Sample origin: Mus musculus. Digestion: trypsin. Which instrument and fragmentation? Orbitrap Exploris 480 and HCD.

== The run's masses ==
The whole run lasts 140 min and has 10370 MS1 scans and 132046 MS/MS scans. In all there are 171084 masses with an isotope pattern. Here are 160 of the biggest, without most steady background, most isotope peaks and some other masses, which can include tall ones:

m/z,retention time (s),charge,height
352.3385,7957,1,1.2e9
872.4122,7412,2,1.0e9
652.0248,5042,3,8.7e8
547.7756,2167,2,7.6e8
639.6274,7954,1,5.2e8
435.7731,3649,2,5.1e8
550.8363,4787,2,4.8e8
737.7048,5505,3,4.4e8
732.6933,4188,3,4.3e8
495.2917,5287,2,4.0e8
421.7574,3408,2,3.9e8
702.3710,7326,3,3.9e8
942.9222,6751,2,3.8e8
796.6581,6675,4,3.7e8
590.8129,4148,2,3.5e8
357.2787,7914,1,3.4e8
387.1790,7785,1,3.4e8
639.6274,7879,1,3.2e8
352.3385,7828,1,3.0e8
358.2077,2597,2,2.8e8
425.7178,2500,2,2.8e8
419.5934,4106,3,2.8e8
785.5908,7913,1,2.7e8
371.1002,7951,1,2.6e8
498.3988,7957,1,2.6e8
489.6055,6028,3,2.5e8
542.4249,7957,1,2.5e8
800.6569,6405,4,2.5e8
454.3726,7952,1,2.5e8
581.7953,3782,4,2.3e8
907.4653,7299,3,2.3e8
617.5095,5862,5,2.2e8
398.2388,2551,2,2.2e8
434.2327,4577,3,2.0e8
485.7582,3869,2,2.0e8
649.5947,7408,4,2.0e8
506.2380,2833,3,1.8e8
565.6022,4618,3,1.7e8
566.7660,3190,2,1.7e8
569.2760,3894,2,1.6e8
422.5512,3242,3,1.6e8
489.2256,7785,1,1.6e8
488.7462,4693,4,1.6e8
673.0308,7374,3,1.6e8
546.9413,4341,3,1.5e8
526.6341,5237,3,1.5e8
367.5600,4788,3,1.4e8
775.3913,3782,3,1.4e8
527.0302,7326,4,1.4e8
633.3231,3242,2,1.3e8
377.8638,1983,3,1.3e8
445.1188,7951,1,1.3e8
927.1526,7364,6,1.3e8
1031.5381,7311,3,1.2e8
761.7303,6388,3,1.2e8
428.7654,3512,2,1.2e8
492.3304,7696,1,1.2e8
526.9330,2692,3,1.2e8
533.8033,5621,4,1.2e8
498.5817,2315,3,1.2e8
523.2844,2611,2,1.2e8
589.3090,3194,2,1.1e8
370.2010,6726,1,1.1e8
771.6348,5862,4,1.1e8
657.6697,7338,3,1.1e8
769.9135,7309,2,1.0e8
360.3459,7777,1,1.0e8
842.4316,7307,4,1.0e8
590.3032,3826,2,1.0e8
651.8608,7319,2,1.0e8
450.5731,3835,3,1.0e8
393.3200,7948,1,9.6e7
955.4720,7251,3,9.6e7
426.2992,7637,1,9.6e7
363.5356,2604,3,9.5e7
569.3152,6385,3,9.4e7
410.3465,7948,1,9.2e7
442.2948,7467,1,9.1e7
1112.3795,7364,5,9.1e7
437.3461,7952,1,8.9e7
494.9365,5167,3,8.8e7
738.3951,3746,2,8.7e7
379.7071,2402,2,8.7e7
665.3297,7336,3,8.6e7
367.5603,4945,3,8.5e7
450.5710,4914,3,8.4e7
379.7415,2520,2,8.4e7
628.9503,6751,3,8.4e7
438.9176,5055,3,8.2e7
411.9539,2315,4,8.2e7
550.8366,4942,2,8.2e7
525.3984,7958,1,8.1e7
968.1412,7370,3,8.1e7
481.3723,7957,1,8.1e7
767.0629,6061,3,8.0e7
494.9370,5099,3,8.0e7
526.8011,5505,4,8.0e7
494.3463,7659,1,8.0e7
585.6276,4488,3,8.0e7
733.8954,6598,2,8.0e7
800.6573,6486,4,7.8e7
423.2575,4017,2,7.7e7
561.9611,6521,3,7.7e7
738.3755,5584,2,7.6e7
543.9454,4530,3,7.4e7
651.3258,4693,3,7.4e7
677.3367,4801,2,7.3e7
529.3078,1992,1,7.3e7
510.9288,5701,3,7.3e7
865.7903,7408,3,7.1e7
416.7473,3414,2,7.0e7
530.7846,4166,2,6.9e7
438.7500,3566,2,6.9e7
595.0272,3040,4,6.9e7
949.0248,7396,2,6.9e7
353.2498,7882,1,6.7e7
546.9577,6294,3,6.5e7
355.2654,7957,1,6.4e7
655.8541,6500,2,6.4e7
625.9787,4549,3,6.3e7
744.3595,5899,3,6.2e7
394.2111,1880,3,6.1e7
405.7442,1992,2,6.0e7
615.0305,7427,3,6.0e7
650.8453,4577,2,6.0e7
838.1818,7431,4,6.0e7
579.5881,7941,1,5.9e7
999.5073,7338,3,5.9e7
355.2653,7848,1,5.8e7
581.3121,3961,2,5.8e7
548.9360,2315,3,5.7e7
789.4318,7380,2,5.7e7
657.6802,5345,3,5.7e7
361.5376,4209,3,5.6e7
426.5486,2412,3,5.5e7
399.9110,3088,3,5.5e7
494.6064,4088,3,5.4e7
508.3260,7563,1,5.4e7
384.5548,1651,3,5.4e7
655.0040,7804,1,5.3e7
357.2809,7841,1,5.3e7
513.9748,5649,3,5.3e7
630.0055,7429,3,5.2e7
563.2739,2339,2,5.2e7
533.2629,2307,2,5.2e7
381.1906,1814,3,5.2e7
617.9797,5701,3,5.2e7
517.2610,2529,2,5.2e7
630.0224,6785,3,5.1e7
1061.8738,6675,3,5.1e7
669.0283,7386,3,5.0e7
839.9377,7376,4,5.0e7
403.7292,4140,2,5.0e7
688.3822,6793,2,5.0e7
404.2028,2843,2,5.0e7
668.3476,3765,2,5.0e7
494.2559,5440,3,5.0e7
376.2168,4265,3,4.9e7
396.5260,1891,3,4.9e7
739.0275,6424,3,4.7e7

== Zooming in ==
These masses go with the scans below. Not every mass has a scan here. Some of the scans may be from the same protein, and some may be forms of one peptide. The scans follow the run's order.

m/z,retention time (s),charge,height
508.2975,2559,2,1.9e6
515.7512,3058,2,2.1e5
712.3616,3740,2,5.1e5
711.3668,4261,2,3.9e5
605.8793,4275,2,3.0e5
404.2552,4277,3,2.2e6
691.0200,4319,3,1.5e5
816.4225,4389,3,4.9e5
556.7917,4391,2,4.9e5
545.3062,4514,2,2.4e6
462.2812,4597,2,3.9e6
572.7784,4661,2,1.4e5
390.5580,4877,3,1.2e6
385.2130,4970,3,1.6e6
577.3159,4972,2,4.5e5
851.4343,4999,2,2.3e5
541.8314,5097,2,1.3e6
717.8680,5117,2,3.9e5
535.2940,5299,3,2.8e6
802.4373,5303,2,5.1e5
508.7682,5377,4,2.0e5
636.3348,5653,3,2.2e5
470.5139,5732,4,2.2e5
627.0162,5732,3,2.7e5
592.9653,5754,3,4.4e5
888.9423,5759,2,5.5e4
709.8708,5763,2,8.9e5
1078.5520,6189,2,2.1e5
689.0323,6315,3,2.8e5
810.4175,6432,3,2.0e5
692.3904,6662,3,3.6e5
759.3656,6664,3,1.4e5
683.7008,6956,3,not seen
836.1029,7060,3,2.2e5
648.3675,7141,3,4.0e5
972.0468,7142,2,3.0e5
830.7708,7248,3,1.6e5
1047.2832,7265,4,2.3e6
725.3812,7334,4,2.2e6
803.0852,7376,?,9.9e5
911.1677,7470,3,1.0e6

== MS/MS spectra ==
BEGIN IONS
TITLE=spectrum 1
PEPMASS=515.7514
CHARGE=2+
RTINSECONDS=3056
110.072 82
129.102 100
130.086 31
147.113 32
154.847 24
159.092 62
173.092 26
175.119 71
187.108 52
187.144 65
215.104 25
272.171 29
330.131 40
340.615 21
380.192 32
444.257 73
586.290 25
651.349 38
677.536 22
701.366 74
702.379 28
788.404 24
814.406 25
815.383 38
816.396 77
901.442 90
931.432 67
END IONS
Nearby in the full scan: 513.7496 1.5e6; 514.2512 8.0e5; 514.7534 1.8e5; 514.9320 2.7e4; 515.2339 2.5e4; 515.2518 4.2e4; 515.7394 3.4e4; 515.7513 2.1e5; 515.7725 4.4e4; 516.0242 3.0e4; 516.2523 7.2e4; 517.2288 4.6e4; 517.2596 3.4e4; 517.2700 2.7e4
Fragment matches: 175.119: y1 +R, 272.171: y2 +P, 444.257: y4 +AT, 701.366: y6 +WA, 816.396: y7 +D, 931.432: y8 +D, 215.104: b2 +VD, 330.131: b3 +D, 187.108: a2, 173.092: internal-AT, 159.092: imm W
First choice: VDDWAATPR, probability 99%
From: FYVE, RhoGEF and PH domain-containing protein 2 (Fgd2, Q8BY35)

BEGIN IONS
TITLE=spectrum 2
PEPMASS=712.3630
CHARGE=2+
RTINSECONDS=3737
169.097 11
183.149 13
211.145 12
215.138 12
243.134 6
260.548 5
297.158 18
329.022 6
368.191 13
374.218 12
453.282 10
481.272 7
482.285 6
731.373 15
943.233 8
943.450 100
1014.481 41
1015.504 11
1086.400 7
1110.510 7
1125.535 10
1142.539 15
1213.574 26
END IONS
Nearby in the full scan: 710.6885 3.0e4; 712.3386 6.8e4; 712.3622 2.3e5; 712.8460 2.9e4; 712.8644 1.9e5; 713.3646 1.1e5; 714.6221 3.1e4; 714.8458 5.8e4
Fragment matches: 374.218: y3 +AQR, 731.373: y6 +LED, 943.450: y8 +PD, 1014.481: y9 +A, 1142.539: y10 +Q, 1213.574: y11 +A, 211.145: b2 +LP, 481.272: b5 +AQA, 1125.535: y10-NH3, 183.149: a2, 453.282: a5, 169.097: internal-PA, 215.138: internal-LE-CO, 243.134: internal-LE, 297.158: internal-PAQ, 368.191: internal-PAQA
First choice: LPAQAPDLEDAQR, probability 99%
From: FYVE, RhoGEF and PH domain-containing protein 2 (Fgd2, Q8BY35)

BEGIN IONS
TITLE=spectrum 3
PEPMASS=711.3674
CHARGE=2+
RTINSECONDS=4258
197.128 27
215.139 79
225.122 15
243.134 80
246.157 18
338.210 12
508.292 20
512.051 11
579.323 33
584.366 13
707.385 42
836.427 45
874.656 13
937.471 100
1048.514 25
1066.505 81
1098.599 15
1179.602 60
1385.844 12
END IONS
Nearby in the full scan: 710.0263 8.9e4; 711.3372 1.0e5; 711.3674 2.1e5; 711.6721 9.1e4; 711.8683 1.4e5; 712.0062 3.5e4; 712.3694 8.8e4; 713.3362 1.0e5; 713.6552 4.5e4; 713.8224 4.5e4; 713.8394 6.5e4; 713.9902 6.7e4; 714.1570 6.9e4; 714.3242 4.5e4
Fragment matches: 246.157: y2 +AR, 508.292: y4 +YV, 579.323: y5 +A, 707.385: y6 +Q, 836.427: y7 +E, 937.471: y8 +T, 1066.505: y9 +E, 1179.602: y10 +L, 243.134: b2 +EL, 1048.514: y9-H2O, 225.122: b2-H2O, 338.210: b3-H2O, 215.139: a2
First choice: ELLETEQAYVAR, probability 99%
From: FYVE, RhoGEF and PH domain-containing protein 2 (Fgd2, Q8BY35)

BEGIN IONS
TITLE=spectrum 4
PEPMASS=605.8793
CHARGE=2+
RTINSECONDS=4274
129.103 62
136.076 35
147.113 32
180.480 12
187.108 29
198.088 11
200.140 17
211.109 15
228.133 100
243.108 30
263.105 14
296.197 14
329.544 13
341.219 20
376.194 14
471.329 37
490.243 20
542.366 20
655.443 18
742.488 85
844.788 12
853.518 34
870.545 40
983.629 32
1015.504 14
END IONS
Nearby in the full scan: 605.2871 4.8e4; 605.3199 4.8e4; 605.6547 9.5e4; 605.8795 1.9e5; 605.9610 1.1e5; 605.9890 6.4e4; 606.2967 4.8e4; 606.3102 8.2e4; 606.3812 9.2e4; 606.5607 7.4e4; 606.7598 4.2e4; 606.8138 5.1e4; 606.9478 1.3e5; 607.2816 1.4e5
Fragment matches: 147.113: y1 +K, 471.329: y4 +PVK, 542.366: y5 +A, 655.443: y6 +L, 742.488: y7 +S, 870.545: y8 +Q, 983.629: y9 +I, 228.133: b2 +LN, 341.219: b3 +I, 129.103: y1-H2O, 853.518: y8-NH3, 211.109: b2-NH3, 200.140: a2
First choice: LNIQSLAPVKK, probability 99%
From: Periaxin (Prx, O55103)

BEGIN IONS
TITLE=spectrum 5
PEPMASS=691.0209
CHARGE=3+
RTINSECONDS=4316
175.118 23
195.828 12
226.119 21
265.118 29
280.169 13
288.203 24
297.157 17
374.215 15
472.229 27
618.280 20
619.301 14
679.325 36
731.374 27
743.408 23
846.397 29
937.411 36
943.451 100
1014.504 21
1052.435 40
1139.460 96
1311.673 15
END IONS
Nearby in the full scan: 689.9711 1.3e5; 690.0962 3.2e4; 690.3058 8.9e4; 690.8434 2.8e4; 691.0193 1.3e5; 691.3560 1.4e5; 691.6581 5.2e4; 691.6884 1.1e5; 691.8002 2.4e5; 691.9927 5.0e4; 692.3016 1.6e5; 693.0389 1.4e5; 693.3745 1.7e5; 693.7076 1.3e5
Relative to scan 2, this peptide measures about 647.33 Da heavier. Shared peaks include scan 2's y3, y6, y8 and y9.
Fragment matches: 175.118: y1 +R, 374.215: y3 +AQ, 618.280: y5 +ED, 731.374: y6 +L, 846.397: y7 +D, 943.451: y8 +P, 472.229: y8(2+), 1014.504: y9 +A, 743.408: b6-H2O, 265.118: a2, 297.157: internal-PAQ
First choice: EYVQKLPAQAPDLEDAQR, probability 90%
From: FYVE, RhoGEF and PH domain-containing protein 2 (Fgd2, Q8BY35)

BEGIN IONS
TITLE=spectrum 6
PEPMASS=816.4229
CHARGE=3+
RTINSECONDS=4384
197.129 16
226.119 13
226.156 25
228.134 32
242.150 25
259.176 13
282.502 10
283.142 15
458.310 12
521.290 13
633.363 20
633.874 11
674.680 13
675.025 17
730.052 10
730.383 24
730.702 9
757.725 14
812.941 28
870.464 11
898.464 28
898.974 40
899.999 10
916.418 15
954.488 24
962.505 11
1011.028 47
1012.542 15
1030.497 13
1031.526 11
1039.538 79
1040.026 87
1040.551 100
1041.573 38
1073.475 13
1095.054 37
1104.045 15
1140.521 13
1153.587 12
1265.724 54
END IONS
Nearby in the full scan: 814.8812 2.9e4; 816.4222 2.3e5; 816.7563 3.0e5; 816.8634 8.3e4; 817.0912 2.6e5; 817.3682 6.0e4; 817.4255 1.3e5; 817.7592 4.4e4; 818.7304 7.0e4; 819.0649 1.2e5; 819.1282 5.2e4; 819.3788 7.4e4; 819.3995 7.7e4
Fragment matches: 458.310: y4, 1265.724: y11, 633.363: y11(2+), 898.464: y16(2+), 962.505: y17(2+) +Q, 1011.028: y18(2+) +P, 1039.538: y19(2+) +G, 242.150: b3 +AAV, 1095.054: y20-NH3(2+), 283.142: internal-QGP, 898.974: y16(2+) isotope
First choice: AAVQGPQGDTQEPKPQVEELGLR, probability 90%
From: FYVE, RhoGEF and PH domain-containing protein 2 (Fgd2, Q8BY35)

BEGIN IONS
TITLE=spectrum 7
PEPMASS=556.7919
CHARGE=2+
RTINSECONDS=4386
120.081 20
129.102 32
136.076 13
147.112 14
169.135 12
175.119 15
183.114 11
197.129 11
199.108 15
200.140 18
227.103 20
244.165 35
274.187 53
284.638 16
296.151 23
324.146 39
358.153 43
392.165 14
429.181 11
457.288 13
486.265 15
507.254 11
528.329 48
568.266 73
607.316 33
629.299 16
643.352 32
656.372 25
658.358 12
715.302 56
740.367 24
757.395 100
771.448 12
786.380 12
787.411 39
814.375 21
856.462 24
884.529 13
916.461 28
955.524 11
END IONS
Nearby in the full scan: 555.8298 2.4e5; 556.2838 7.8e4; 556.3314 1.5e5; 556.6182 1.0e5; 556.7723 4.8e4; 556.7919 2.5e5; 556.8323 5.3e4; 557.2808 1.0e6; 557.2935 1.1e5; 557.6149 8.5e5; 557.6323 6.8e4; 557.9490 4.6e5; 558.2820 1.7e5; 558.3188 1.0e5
Fragment matches: 175.119: y1 +R, 274.187: y2 +V, 486.265: y4 +PD, 656.372: y6 +AV, 787.411: y7 +M, 916.461: y8 +E, 507.254: y9(2+) +P, 197.129: b2 +VP, 169.135: a2, 429.181: internal-PEMA
First choice: VPEMAVPDVR, probability 99%
From: Periaxin (Prx, O55103)

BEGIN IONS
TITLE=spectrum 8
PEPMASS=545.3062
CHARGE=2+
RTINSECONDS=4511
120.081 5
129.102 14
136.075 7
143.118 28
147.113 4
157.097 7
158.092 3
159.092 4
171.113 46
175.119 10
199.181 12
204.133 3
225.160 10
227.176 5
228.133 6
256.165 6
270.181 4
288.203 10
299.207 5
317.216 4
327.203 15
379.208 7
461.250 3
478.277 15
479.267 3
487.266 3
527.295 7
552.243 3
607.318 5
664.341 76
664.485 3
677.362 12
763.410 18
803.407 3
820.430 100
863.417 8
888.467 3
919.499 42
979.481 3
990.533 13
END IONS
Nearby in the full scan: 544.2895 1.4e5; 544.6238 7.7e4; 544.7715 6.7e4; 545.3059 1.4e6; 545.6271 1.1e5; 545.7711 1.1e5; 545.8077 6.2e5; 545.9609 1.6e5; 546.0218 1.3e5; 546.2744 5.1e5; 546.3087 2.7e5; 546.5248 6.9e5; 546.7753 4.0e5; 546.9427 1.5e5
Fragment matches: 175.119: y1 +R, 379.208: y3 +GF, 478.277: y4 +V, 607.318: y5 +E, 664.341: y6 +G, 763.410: y7 +V, 820.430: y8 +G, 919.499: y9 +V, 990.533: y10 +A, 171.113: b2 +VA, 270.181: b3 +V, 327.203: b4 +G, 158.092: y1-NH3, 461.250: y4-NH3, 803.407: y8-NH3, 143.118: a2, 299.207: a4, 129.102: internal-VG-CO, 157.097: internal-VG, 228.133: internal-AVG, 256.165: internal-VGV, 120.081: imm F
First choice: VAVGVGEVGFR, probability 99%
From: Periaxin (Prx, O55103)

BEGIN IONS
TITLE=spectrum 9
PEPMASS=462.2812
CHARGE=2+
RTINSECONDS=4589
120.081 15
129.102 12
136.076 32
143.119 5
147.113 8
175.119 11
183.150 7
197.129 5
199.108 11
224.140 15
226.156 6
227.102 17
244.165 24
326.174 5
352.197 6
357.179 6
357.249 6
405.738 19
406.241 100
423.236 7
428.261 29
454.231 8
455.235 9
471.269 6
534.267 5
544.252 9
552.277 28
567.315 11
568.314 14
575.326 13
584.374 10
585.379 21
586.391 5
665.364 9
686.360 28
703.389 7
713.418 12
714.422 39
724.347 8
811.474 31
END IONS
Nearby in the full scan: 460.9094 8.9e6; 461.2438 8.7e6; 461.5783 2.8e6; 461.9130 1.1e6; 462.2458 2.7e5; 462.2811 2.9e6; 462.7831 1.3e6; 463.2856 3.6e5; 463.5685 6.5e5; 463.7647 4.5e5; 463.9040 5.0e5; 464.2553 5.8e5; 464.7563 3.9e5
Fragment matches: 147.113: y1 +K, 244.165: y2 +P, 357.249: y3 +L, 584.374: y5 +VQ, 713.418: y6 +E, 405.738: y7(2+) +P, 567.315: b5, 129.102: y1-H2O, 226.156: y2-H2O, 183.150: a2
First choice: LPEVQLPK, probability 99%
From: Periaxin (Prx, O55103)

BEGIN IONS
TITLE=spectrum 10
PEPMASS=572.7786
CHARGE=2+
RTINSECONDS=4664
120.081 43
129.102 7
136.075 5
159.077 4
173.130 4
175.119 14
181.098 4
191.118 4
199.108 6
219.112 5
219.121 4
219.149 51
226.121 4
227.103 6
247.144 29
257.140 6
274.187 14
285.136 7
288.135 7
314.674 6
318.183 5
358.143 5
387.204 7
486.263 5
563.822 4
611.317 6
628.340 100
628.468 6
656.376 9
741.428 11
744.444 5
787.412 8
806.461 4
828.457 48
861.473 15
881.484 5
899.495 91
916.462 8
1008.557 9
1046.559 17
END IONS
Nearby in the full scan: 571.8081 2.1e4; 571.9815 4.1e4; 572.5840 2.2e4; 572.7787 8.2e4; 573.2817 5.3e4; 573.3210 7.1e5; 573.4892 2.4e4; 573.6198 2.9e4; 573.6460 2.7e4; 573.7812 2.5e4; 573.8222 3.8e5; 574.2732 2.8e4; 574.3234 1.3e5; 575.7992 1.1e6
Fragment matches: 175.119: y1 +R, 274.187: y2 +V, 486.263: y4 +PD, 656.376: y6 +AV, 787.412: y7 +M, 916.462: y8 +E, 358.143: b3 +MPE
First choice: MPEMAVPDVR, probability 90%
From: Periaxin (Prx, O55103)
Probable co-eluting peptide: VFASLPQVER [z=2] - 247.144: b2, 318.183: b3, 628.340: y5, 741.428: y6, 828.457: y7, 899.495: y8, 1046.559: y9

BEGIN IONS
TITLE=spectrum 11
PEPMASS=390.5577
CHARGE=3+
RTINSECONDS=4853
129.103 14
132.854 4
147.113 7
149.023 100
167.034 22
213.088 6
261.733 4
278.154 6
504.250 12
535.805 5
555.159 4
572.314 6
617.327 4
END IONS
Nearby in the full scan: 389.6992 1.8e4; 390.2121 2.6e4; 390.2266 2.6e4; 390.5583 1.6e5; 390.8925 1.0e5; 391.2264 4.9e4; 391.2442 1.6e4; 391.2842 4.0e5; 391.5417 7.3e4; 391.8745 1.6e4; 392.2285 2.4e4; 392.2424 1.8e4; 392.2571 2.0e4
Fragment matches: 147.113: y1 +K, 278.154: y2 +M, 504.250: y4 +PE, 535.805: y9(2+), 129.103: y1-H2O
First choice: VPDIKLPEMK, probability 99%
From: Periaxin (Prx, O55103)

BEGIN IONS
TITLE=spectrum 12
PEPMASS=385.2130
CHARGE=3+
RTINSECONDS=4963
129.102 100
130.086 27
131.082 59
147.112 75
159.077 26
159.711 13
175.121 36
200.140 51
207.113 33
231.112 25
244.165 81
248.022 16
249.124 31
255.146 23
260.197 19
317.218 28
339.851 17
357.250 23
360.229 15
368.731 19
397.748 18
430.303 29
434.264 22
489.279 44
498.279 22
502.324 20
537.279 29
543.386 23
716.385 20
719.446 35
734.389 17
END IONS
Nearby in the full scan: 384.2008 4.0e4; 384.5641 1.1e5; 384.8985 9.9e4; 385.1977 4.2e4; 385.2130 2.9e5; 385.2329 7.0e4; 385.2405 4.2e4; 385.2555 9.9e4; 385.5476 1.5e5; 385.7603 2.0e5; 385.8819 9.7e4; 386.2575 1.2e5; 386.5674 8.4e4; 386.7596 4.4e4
Fragment matches: 147.112: y1 +K, 244.165: y2 +P, 357.250: y3 +L, 719.446: y6 +SFK, 360.229: y6(2+), 498.279: y8(2+) +EF, 159.077: b2 +GT, 129.102: y1-H2O, 130.086: y1-NH3, 489.279: y8-H2O(2+), 131.082: a2
First choice: GTEFSFKLPK, probability 99%
From: Periaxin (Prx, O55103)

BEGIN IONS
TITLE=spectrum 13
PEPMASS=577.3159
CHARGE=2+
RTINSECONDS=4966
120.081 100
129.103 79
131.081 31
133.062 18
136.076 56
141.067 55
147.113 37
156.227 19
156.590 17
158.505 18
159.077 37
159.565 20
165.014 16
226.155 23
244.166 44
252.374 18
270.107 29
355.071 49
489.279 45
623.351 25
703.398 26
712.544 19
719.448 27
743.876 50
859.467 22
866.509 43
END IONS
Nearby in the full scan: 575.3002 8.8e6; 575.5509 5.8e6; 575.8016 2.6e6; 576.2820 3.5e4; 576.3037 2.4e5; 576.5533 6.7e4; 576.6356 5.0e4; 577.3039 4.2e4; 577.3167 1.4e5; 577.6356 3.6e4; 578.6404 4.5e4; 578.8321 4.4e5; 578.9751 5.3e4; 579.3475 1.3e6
The same neutral mass as scan 12, in a different charge state and at about the same time. The peaks in common include scan 12's b2, y1, y2 and y6.
Fragment matches: 147.113: y1 +K, 244.166: y2 +P, 719.448: y6, 866.509: y7 +F, 159.077: b2 +GT, 129.103: y1-H2O, 226.155: y2-H2O, 489.279: y8-H2O(2+), 141.067: b2-H2O, 270.107: b3-H2O, 131.081: a2, 120.081: imm F
First choice: GTEFSFKLPK, probability 99%
From: Periaxin (Prx, O55103)

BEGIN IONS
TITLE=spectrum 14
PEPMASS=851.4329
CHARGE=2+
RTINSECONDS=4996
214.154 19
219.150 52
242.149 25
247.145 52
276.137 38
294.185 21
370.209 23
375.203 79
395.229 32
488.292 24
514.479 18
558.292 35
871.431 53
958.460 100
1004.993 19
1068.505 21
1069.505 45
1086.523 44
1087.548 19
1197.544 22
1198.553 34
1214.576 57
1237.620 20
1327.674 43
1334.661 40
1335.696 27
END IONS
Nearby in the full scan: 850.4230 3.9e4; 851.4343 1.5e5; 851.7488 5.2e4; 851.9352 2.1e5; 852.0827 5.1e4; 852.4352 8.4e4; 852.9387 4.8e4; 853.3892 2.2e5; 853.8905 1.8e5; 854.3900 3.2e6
Fragment matches: 294.185: y2 +FK, 395.229: y3 +T, 558.292: y4 +Y, 871.431: y7 +GQQ, 958.460: y8 +S, 1086.523: y9 +Q, 1214.576: y10 +Q, 1327.674: y11 +L, 247.145: b2 +VF, 375.203: b3 +Q, 488.292: b4 +L, 1068.505: y9-H2O, 1069.505: y9-NH3, 1197.544: y10-NH3, 219.150: a2, 214.154: internal-QL-CO, 242.149: internal-QL, 370.209: internal-QLQ
First choice: VFQLQQSGQQYTFK, probability 99%
From: FYVE, RhoGEF and PH domain-containing protein 2 (Fgd2, Q8BY35)

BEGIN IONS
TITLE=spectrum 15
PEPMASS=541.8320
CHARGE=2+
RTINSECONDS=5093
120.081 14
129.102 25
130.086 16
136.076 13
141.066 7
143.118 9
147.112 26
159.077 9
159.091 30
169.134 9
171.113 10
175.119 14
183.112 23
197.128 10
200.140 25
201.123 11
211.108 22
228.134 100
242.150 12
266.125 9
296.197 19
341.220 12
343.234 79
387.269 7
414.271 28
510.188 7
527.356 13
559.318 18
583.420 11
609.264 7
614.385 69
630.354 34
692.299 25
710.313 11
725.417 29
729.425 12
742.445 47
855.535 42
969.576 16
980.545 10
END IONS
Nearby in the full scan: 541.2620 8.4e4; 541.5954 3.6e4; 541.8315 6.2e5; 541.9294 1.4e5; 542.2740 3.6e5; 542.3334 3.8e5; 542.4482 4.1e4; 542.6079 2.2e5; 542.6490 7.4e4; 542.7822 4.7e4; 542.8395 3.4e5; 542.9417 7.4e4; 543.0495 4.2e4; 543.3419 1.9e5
Relative to scan 4, this peptide measures about 128.09 Da lighter. Shared peaks include that scan's b2, b3 and y1. Shifted by that mass: that scan's y4 to 343.234 (y3 here), y5 to 414.271 (y4 here), y6 to 527.356 (y5 here), y7 to 614.385 (y6 here), y8 to 742.445 (y7 here).
Fragment matches: 147.112: y1 +K, 343.234: y3 +PV, 414.271: y4 +A, 527.356: y5 +L, 614.385: y6 +S, 742.445: y7 +Q, 855.535: y8 +I, 969.576: y9 +N, 228.134: b2 +LN, 341.220: b3 +I, 129.102: y1-H2O, 130.086: y1-NH3, 725.417: y7-NH3, 211.108: b2-NH3, 200.140: a2, 169.134: internal-PV-CO, 183.112: internal-SL-H2O, 197.128: internal-PV, 201.123: internal-SL, 242.150: internal-IQ
First choice: LNIQSLAPVK, probability 99%
From: Periaxin (Prx, O55103)
Probable co-eluting peptide: HQDEVTWVAGDVIR [z=3] - 175.119: y1, 266.125: b2, 387.269: y3, 559.318: y5, 609.264: b5, 630.354: y6, 710.313: b6, 729.425: y7

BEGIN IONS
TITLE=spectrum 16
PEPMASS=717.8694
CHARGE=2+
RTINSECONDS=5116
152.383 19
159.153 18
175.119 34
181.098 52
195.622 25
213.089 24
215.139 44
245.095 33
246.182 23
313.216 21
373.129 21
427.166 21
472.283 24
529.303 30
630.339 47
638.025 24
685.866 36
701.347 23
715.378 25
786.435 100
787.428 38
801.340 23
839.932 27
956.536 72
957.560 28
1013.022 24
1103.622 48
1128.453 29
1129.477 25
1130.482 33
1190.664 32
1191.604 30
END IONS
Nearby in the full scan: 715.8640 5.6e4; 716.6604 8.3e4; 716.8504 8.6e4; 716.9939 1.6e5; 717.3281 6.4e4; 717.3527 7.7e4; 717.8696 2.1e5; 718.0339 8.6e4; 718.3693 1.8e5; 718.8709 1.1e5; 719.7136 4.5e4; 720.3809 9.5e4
Fragment matches: 246.182: y2 +VK, 472.283: y4 +PE, 529.303: y5 +G, 630.339: y6 +T, 786.435: y8 +GV, 956.536: y10 +GI, 1103.622: y11 +F, 1190.664: y12 +S, 245.095: b2 +M[Oxidation]P, 181.098: b2-CH4SO, 685.866: parent-CH4SO(2+)
First choice: M[Oxidation]PSFGIGVTGPEVK, probability 99%
From: a variant or close relative of Periaxin (Prx, O55103)

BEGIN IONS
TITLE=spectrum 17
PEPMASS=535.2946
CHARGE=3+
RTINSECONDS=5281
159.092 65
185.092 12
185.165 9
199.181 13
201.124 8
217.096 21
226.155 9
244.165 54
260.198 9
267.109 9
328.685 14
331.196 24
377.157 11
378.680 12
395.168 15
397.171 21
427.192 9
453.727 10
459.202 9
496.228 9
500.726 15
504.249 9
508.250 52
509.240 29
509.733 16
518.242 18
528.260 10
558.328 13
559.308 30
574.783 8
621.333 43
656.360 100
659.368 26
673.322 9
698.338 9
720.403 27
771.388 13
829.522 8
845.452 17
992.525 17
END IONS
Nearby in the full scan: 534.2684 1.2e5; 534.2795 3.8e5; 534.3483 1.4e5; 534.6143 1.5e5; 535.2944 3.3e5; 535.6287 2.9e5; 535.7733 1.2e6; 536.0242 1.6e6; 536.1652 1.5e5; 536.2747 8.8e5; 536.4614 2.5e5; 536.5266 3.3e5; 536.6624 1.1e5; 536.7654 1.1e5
Fragment matches: 260.198: y2 +LK, 559.308: y5 +PSD, 656.360: y6 +P, 328.685: y6(2+), 771.388: y7 +D, 267.109: b2 +HE, 395.168: b3 +Q, 508.250: b4 +I, 621.333: b5 +L, 720.403: b6 +V, 377.157: b3-H2O, 397.171: internal-DPPS
First choice: HEQILVLDPPSDLK, probability 99%
From: Vesicle-associated membrane protein-associated protein A (Vapa, Q9WV55)
Probable co-eluting peptide: FNGGGHINHTIFWTNLSPK [z=4] - 244.165: y2, 331.196: y3, 558.328: y5, 659.368: y6, 845.452: y7, 992.525: y8

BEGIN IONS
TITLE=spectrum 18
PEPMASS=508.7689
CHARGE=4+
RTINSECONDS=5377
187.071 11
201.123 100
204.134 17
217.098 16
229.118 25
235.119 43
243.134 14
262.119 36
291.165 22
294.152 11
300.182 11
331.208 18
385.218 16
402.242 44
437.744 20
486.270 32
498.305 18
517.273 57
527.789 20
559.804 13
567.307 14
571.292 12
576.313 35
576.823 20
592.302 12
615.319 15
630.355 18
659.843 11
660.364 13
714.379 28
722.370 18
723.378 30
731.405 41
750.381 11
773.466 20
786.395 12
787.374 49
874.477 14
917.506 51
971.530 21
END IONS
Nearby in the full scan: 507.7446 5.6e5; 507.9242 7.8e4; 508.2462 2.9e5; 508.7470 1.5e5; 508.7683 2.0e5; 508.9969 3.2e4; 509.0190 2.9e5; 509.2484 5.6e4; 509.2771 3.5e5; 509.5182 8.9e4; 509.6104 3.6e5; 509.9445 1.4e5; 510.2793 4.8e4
Fragment matches: 204.134: y2 +GK, 291.165: y3 +S, 874.477: y8, 437.744: y8(2+), 971.530: y9 +P, 486.270: y9(2+), 559.804: y10(2+) +F, 659.843: y12(2+) +AE, 385.218: b3 +VRE, 498.305: b4 +L, 300.182: b5(2+) +T, 714.379: b6 +D, 615.319: y11-H2O(2+)
First choice: VRELTDAEFPHSFLVSGK, probability 99%
From: FYVE, RhoGEF and PH domain-containing protein 2 (Fgd2, Q8BY35)

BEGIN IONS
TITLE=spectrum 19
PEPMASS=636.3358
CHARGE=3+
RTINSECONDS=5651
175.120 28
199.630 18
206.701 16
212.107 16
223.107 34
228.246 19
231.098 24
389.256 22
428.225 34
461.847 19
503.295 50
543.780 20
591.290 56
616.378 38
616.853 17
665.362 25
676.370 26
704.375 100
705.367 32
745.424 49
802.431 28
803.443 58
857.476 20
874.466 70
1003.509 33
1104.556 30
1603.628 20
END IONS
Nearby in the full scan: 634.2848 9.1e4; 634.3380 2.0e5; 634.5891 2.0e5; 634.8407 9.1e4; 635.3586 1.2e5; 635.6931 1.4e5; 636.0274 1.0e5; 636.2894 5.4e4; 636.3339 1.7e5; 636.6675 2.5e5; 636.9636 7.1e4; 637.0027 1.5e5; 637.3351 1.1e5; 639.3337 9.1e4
Fragment matches: 175.120: y1 +R, 389.256: y3 +LT, 503.295: y4 +N, 616.378: y5 +I, 745.424: y6 +E, 874.466: y7 +E, 1003.509: y8 +E, 1104.556: y9 +T, 428.225: b4, 591.290: b5 +Y, 704.375: b6 +L, 803.443: b7 +V, 543.780: y9-H2O(2+), 231.098: internal-TE
First choice: GRVDYLVTEEEINLTR, probability 99%
From: Synaptojanin-2-binding protein (Synj2bp, Q9D6K5)

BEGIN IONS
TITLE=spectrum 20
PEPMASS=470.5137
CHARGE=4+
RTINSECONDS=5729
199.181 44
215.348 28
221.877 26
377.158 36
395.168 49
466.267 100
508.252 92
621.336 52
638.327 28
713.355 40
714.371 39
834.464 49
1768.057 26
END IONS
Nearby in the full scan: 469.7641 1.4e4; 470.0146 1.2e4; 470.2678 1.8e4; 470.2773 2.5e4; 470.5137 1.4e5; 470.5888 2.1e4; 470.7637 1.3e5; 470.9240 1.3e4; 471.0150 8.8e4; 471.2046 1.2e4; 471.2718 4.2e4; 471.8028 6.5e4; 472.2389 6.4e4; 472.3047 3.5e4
Against scan 17, this peptide measures about 275.16 Da heavier. Shared peaks include scan 17's b3, b4 and b5. Shifted by that mass, divided by the ion's charge: scan 17's y6(2+) to 466.267 (y8(2+) here).
Fragment matches: 466.267: y8(2+), 395.168: b3 +HEQ, 508.252: b4 +I, 621.336: b5 +L, 377.158: b3-H2O
First choice: HEQILVLDPPSDLKFK, probability 90%
From: Vesicle-associated membrane protein-associated protein A (Vapa, Q9WV55)

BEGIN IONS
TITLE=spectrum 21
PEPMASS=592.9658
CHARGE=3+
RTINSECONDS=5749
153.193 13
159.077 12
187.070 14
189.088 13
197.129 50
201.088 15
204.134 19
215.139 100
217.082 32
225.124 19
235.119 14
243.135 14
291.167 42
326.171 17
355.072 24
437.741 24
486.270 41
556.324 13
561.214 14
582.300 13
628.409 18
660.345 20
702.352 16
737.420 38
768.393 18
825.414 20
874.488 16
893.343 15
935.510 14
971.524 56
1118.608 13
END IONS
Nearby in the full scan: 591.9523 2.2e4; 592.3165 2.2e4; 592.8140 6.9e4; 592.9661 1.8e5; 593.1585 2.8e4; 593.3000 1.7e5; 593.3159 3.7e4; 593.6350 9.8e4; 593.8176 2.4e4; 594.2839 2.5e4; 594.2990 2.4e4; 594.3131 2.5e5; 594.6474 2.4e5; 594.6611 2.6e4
Compared with scan 18, the neutral mass is about 255.17 Da lighter. Recurring here: scan 18's y2, y3, y8, y8(2+), y9 and y9(2+). Shifted by that mass: scan 18's b4 to 243.135 (b2 here).
Fragment matches: 204.134: y2 +GK, 291.167: y3 +S, 737.420: y7, 874.488: y8 +H, 437.741: y8(2+), 971.524: y9 +P, 486.270: y9(2+), 1118.608: y10 +F, 243.135: b2 +EL, 225.124: b2-H2O, 326.171: b3-H2O, 215.139: a2, 159.077: internal-DA-CO, 187.070: internal-DA, 189.088: internal-TD-CO, 201.088: internal-AE, 217.082: internal-TD, 235.119: internal-PH, 582.300: internal-PHSFL
First choice: ELTDAEFPHSFLVSGK, probability 90%
From: FYVE, RhoGEF and PH domain-containing protein 2 (Fgd2, Q8BY35)

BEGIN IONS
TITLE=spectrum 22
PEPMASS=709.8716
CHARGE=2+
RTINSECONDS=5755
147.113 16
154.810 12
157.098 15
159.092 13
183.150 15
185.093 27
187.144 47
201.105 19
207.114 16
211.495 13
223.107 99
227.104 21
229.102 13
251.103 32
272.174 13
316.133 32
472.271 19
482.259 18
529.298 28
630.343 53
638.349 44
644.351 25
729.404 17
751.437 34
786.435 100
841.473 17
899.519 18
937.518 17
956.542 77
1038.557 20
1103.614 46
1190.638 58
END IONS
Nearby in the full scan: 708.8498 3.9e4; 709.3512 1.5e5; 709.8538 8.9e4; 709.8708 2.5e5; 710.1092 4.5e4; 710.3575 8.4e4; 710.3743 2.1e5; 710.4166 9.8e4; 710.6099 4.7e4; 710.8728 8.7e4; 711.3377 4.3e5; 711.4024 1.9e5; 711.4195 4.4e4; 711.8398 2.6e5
Relative to scan 16, this peptide measures about 16.00 Da lighter. The peaks in common include that scan's y4, y5, y6, y8, y10, y11 and y12. Moved by the same mass: that scan's b2 to 229.102.
Fragment matches: 147.113: y1 +K, 472.271: y4 +PEV, 529.298: y5 +G, 630.343: y6 +T, 786.435: y8 +GV, 899.519: y9 +I, 956.542: y10 +G, 1103.614: y11 +F, 1190.638: y12 +S, 644.351: y13(2+) +P, 229.102: b2 +MP, 316.133: b3 +S, 201.105: a2, 157.098: internal-GV, 185.093: internal-PS, 227.104: internal-PE
First choice: MPSFGIGVTGPEVK, probability 99%
From: a variant or close relative of Periaxin (Prx, O55103)
Probable co-eluting peptide: SYETWIGVYTAK [z=2] - 251.103: b2, 482.259: y4, 638.349: y6, 751.437: y7, 937.518: y8, 1038.557: y9

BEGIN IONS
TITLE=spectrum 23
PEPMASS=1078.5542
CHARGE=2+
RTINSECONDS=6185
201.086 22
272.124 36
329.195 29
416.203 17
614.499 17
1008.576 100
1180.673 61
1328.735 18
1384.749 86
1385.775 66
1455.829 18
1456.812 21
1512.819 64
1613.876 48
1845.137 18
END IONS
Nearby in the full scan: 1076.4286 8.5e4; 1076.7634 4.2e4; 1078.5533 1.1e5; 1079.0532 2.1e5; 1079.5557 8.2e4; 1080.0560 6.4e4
Fragment matches: 329.195: y3 +GPR, 1008.576: y9, 1180.673: y11 +TA, 1384.749: y13 +GF, 1512.819: y15 +GA, 1613.876: y16 +T, 201.086: b2 +AE, 272.124: b3 +A
First choice: AEAEAATGAGFTAPQIELVGPR, probability 45% / AEAEAATGAGFTAPQLELVGPR, probability 45%
I/L variants: identical fragment masses.
From: Periaxin (Prx, O55103)

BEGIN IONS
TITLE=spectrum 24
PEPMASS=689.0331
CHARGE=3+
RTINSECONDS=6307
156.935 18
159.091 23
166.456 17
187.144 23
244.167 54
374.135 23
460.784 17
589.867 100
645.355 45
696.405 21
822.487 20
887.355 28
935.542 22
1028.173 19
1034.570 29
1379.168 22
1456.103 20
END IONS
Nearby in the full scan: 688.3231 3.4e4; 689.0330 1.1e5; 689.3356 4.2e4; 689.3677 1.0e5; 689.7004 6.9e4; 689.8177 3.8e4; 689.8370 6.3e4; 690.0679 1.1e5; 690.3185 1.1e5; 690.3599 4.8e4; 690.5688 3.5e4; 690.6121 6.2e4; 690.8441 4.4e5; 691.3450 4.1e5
Fragment matches: 244.167: y2 +PK, 589.867: y10(2+), 374.135: b3 +M[Oxidation]PE, 887.355: b8, 696.405: y6-NH3
First choice: M[Oxidation]PEMAVPDVRLPEVQLPK, probability 45% / MPEM[Oxidation]AVPDVRLPEVQLPK, probability 15%
Too few site-determining ions to place the modification firmly.
From: Periaxin (Prx, O55103), if the peptide is right

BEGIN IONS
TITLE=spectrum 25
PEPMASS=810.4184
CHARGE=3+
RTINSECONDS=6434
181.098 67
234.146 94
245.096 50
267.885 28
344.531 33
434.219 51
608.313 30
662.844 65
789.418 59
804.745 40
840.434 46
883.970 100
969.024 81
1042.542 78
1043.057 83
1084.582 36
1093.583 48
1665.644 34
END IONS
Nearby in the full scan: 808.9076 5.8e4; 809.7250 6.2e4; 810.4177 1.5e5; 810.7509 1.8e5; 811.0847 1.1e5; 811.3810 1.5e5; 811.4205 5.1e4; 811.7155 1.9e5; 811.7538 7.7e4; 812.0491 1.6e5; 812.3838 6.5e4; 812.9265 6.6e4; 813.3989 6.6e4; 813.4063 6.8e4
Fragment matches: 234.146: y2 +SK, 434.219: y4 +AE, 662.844: y13(2+), 883.970: y17(2+), 969.024: y19(2+) +GL, 1042.542: y20(2+) +F, 245.096: b2 +M[Oxidation]P, 1084.582: y21-NH3(2+), 181.098: b2-CH4SO, 840.434: b16-NH3(2+), 804.745: parent-NH3(3+)
First choice: M[Oxidation]PTFGLSLLEPRPSGPEAVAESK, probability 90%
From: Periaxin (Prx, O55103)

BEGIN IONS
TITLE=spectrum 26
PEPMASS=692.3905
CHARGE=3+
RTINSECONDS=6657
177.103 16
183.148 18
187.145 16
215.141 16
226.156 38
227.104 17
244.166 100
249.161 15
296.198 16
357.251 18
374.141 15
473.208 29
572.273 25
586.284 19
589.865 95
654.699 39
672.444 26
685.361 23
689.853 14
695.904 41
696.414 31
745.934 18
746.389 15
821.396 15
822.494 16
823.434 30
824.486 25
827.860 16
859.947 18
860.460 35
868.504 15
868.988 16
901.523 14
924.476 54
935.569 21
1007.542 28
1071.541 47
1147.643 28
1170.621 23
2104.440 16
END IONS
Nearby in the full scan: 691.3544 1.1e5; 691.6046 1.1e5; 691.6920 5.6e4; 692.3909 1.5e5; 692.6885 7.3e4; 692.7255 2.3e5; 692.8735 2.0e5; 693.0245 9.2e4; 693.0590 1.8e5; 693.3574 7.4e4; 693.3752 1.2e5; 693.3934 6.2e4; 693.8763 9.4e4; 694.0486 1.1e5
Fragment matches: 244.166: y2 +PK, 357.251: y3 +L, 589.865: y10(2+), 695.904: y12(2+) +PD, 868.504: y15(2+) +M[Oxidation]VV, 654.699: y17(3+) +PE, 586.284: b5, 685.361: b6 +V, 746.389: b13(2+), 859.947: b15(2+) +VQ, 226.156: y2-H2O, 183.148: a2, 296.198: internal-VVP, 374.141: internal-PEM[Oxidation], 473.208: internal-PEM[Oxidation]V, 572.273: internal-PEM[Oxidation]VV
First choice: IPEM[Oxidation]VVPDVRLPEVQLPK, probability 90%
From: Periaxin (Prx, O55103)

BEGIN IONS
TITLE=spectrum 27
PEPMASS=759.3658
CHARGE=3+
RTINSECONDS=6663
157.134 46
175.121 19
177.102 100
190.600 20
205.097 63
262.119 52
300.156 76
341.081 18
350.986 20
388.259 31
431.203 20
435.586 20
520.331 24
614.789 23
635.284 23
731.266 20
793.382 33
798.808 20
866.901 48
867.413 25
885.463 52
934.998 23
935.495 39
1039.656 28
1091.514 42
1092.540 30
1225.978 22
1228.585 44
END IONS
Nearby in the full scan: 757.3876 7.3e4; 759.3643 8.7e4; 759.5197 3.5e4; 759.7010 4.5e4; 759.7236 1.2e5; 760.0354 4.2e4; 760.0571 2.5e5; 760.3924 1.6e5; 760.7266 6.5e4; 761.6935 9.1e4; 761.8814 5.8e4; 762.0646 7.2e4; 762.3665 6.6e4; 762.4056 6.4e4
Fragment matches: 175.121: y1 +R, 635.284: y5, 1091.514: y10, 1228.585: y11 +H, 614.789: y11(2+), 793.382: y15(2+), 866.901: y16(2+) +F, 300.156: b3 +ALD, 431.203: b4 +M, 157.134: a2
First choice: ALDMIFSAAQHSNAAIAEMER, probability 90%
From: FYVE, RhoGEF and PH domain-containing protein 2 (Fgd2, Q8BY35)

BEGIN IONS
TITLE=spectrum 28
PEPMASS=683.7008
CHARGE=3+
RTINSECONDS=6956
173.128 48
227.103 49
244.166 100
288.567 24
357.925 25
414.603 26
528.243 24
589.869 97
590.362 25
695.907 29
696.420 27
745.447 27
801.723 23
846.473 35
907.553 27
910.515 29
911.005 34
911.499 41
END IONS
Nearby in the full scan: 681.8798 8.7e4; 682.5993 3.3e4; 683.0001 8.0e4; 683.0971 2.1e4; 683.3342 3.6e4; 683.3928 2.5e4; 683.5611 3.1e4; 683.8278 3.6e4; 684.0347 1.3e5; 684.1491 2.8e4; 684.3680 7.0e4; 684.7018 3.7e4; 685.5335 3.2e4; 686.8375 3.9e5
Fragment matches: 244.166: y2 +PK, 589.869: y10(2+), 695.907: y12(2+) +PD, 745.447: y13(2+) +V, 846.473: y15(2+) +MA, 911.005: y16(2+) +E, 227.103: internal-PE, 911.499: y16(2+) isotope
First choice: MPEMAVPDVRLPEVQLPK, probability 90%
From: Periaxin (Prx, O55103)

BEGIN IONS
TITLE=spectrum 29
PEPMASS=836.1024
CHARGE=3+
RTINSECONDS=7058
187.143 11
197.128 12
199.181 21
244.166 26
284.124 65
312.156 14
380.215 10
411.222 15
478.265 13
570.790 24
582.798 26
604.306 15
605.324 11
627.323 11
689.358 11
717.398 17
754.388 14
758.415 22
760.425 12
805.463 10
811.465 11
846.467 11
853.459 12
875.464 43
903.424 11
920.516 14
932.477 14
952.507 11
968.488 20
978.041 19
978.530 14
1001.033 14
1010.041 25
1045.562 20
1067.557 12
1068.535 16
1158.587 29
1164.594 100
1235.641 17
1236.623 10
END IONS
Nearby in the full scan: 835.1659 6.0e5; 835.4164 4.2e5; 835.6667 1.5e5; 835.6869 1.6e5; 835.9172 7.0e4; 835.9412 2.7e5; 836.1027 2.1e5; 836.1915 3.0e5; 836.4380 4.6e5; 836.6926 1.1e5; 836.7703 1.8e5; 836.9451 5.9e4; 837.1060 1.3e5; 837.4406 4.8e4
Fragment matches: 244.166: y2 +PK, 478.265: y4 +SF, 754.388: y6 +EF, 853.459: y7 +V, 968.488: y8 +D, 1067.557: y9 +V, 1164.594: y10 +P, 582.798: y10(2+), 1235.641: y11 +A, 604.306: b6, 717.398: b7 +L, 875.464: b9 +GT, 1158.587: b12 +PAD, 811.465: b9-CH4SO, 570.790: b12-H2O(2+), 627.323: b13-H2O(2+), 932.477: b19-H2O(2+), 197.128: internal-PV, 284.124: internal-PAD, 312.156: internal-PVD, 411.222: internal-PVDV
First choice: KM[Oxidation]VTGALGTPADLAPVDVEFSFPK, probability 99%
From: Periaxin (Prx, O55103)

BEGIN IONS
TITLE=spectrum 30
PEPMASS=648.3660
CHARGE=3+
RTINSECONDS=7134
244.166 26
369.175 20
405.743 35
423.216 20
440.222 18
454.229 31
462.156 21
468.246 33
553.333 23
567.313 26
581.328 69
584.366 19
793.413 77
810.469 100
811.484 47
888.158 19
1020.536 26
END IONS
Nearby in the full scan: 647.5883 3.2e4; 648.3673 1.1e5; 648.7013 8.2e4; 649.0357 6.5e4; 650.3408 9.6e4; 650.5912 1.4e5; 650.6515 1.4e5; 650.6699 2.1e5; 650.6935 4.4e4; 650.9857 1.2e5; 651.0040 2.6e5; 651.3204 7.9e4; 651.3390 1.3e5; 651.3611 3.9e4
Against scan 9, the neutral mass is about 1019.53 Da heavier. Shared peaks include that scan's y2, y5 and y7(2+).
Fragment matches: 244.166: y2 +PK, 584.366: y5 +VQL, 810.469: y7 +PE, 405.743: y7(2+), 468.246: b5, 581.328: b6 +I, 793.413: b8 +PD, 1020.536: b10 +VQ, 553.333: a6, 369.175: internal-PEAA, 454.229: internal-PEVQ, 567.313: internal-PEVQL
First choice: VPEAAIPDVQLPEVQLPK, probability 90%
From: Periaxin (Prx, O55103)

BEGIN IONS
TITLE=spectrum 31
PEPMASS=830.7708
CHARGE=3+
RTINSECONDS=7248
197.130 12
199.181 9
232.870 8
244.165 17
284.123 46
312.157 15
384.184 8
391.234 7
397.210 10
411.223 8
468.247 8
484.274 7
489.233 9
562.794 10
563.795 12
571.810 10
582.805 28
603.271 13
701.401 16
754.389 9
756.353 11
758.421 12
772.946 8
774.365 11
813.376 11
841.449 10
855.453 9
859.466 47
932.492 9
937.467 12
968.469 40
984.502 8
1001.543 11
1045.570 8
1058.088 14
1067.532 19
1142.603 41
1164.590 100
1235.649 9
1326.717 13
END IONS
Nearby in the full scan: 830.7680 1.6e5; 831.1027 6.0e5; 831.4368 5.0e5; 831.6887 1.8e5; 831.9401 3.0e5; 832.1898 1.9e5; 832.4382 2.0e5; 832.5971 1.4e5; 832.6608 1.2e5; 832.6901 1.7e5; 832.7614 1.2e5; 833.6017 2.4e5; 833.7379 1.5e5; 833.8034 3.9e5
Against scan 29, this peptide measures about 15.99 Da lighter. Recurring here: scan 29's y2, y6, y8, y10, y10(2+) and y11. Moved by the same mass: that scan's b7 to 701.401, b9 to 859.466, b12 to 1142.603.
Fragment matches: 244.165: y2 +PK, 391.234: y3 +F, 754.389: y6 +EFS, 968.469: y8 +DV, 1067.532: y9 +V, 1164.590: y10 +P, 582.805: y10(2+), 1235.649: y11 +A, 701.401: b7, 758.421: b8 +G, 859.466: b9 +T, 1142.603: b12 +PAD, 1326.717: b14 +LA, 841.449: b9-H2O, 562.794: b12-H2O(2+), 197.130: internal-PV, 284.123: internal-PAD, 312.157: internal-PVD, 397.210: internal-PADL, 411.223: internal-PVDV, 468.247: internal-PADLA
First choice: KMVTGALGTPADLAPVDVEFSFPK, probability 90%
From: Periaxin (Prx, O55103)

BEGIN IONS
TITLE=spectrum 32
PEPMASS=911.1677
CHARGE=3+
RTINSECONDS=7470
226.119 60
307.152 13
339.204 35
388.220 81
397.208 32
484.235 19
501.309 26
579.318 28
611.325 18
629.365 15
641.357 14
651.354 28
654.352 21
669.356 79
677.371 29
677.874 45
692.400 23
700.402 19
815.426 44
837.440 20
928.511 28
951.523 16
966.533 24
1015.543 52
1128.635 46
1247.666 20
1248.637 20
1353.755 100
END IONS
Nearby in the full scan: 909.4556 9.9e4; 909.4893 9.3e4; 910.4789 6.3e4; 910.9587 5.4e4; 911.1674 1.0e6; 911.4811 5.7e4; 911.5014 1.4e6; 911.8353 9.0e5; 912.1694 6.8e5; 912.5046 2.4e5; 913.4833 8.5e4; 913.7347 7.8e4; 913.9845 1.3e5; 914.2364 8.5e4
Fragment matches: 388.220: y4, 501.309: y5 +L, 629.365: y6 +Q, 700.402: y7 +A, 815.426: y8 +D, 928.511: y9 +L, 1015.543: y10 +S, 1128.635: y11 +L, 1353.755: y13 +PQ, 677.371: y13(2+), 669.356: b8, 837.440: b10 +PA, 651.354: b8-H2O, 1247.666: b14-H2O, 226.119: internal-PQ, 339.204: internal-IPQ, 397.208: internal-PALD, 677.874: y13(2+) isotope
First choice: GAGEAGLLPALDLSIPQLSLDAQLPSGK, probability 90%
From: Periaxin (Prx, O55103)

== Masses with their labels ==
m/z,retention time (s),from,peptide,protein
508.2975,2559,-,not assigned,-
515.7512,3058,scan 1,VDDWAATPR,Fgd2
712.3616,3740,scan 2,LPAQAPDLEDAQR,Fgd2
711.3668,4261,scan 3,ELLETEQAYVAR,Fgd2
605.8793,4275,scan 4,LNIQSLAPVKK,Prx
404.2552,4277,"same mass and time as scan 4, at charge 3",LNIQSLAPVKK,Prx
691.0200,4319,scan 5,EYVQKLPAQAPDLEDAQR,Fgd2
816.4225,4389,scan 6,AAVQGPQGDTQEPKPQVEELGLR,Fgd2
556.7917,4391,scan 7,VPEMAVPDVR,Prx
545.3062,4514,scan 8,VAVGVGEVGFR,Prx
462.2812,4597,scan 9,LPEVQLPK,Prx
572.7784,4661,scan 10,MPEMAVPDVR,Prx
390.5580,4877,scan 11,VPDIKLPEMK,Prx
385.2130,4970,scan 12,GTEFSFKLPK,Prx
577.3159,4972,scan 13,GTEFSFKLPK,Prx
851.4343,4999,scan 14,VFQLQQSGQQYTFK,Fgd2
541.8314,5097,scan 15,LNIQSLAPVK,Prx
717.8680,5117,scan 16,M[Oxidation]PSFGIGVTGPEVK,a variant or close relative of Prx
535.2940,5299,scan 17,HEQILVLDPPSDLK,Vapa
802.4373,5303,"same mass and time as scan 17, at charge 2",HEQILVLDPPSDLK,Vapa
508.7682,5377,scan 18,VRELTDAEFPHSFLVSGK,Fgd2
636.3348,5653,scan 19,GRVDYLVTEEEINLTR,Synj2bp
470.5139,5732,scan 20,HEQILVLDPPSDLKFK,Vapa
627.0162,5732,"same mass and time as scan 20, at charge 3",HEQILVLDPPSDLKFK,Vapa
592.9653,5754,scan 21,ELTDAEFPHSFLVSGK,Fgd2
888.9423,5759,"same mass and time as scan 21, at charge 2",ELTDAEFPHSFLVSGK,Fgd2
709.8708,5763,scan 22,MPSFGIGVTGPEVK,a variant or close relative of Prx
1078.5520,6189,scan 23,AEAEAATGAGFTAPQIELVGPR (I or L uncertain),Prx
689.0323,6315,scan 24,M[Oxidation]PEMAVPDVRLPEVQLPK (only a guess),"Prx, if the peptide is right"
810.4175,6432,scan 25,M[Oxidation]PTFGLSLLEPRPSGPEAVAESK,Prx
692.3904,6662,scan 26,IPEM[Oxidation]VVPDVRLPEVQLPK,Prx
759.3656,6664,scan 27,ALDMIFSAAQHSNAAIAEMER,Fgd2
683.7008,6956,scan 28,MPEMAVPDVRLPEVQLPK,Prx
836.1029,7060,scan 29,KM[Oxidation]VTGALGTPADLAPVDVEFSFPK,Prx
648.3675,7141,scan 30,VPEAAIPDVQLPEVQLPK,Prx
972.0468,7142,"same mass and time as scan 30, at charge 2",VPEAAIPDVQLPEVQLPK,Prx
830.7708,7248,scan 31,KMVTGALGTPADLAPVDVEFSFPK,Prx
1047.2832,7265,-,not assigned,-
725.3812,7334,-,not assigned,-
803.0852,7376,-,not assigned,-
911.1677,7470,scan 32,GAGEAGLLPALDLSIPQLSLDAQLPSGK,Prx

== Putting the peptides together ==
- Scans 1, 2, 3, 5, 6, 14, 18, 21 and 27: 9 peptides of FYVE, RhoGEF and PH domain-containing protein 2 (Fgd2, Q8BY35). These scans cover residues 109-120, 173-181, 258-296, 375-392, 429-451 and 609-622 of its 655 residues.
- Scans 4, 7, 8, 9, 10, 11, 12, 13, 15, 16, 22, 23, 25, 26, 28, 29, 30, 31 and 32: 16 peptides of Periaxin (Prx, O55103) or of its close relatives. Scan 24 may belong here too.
- Scans 17 and 20: 2 peptides of Vesicle-associated membrane protein-associated protein A (Vapa, Q9WV55). These scans cover residues 11-26 of its 249 residues.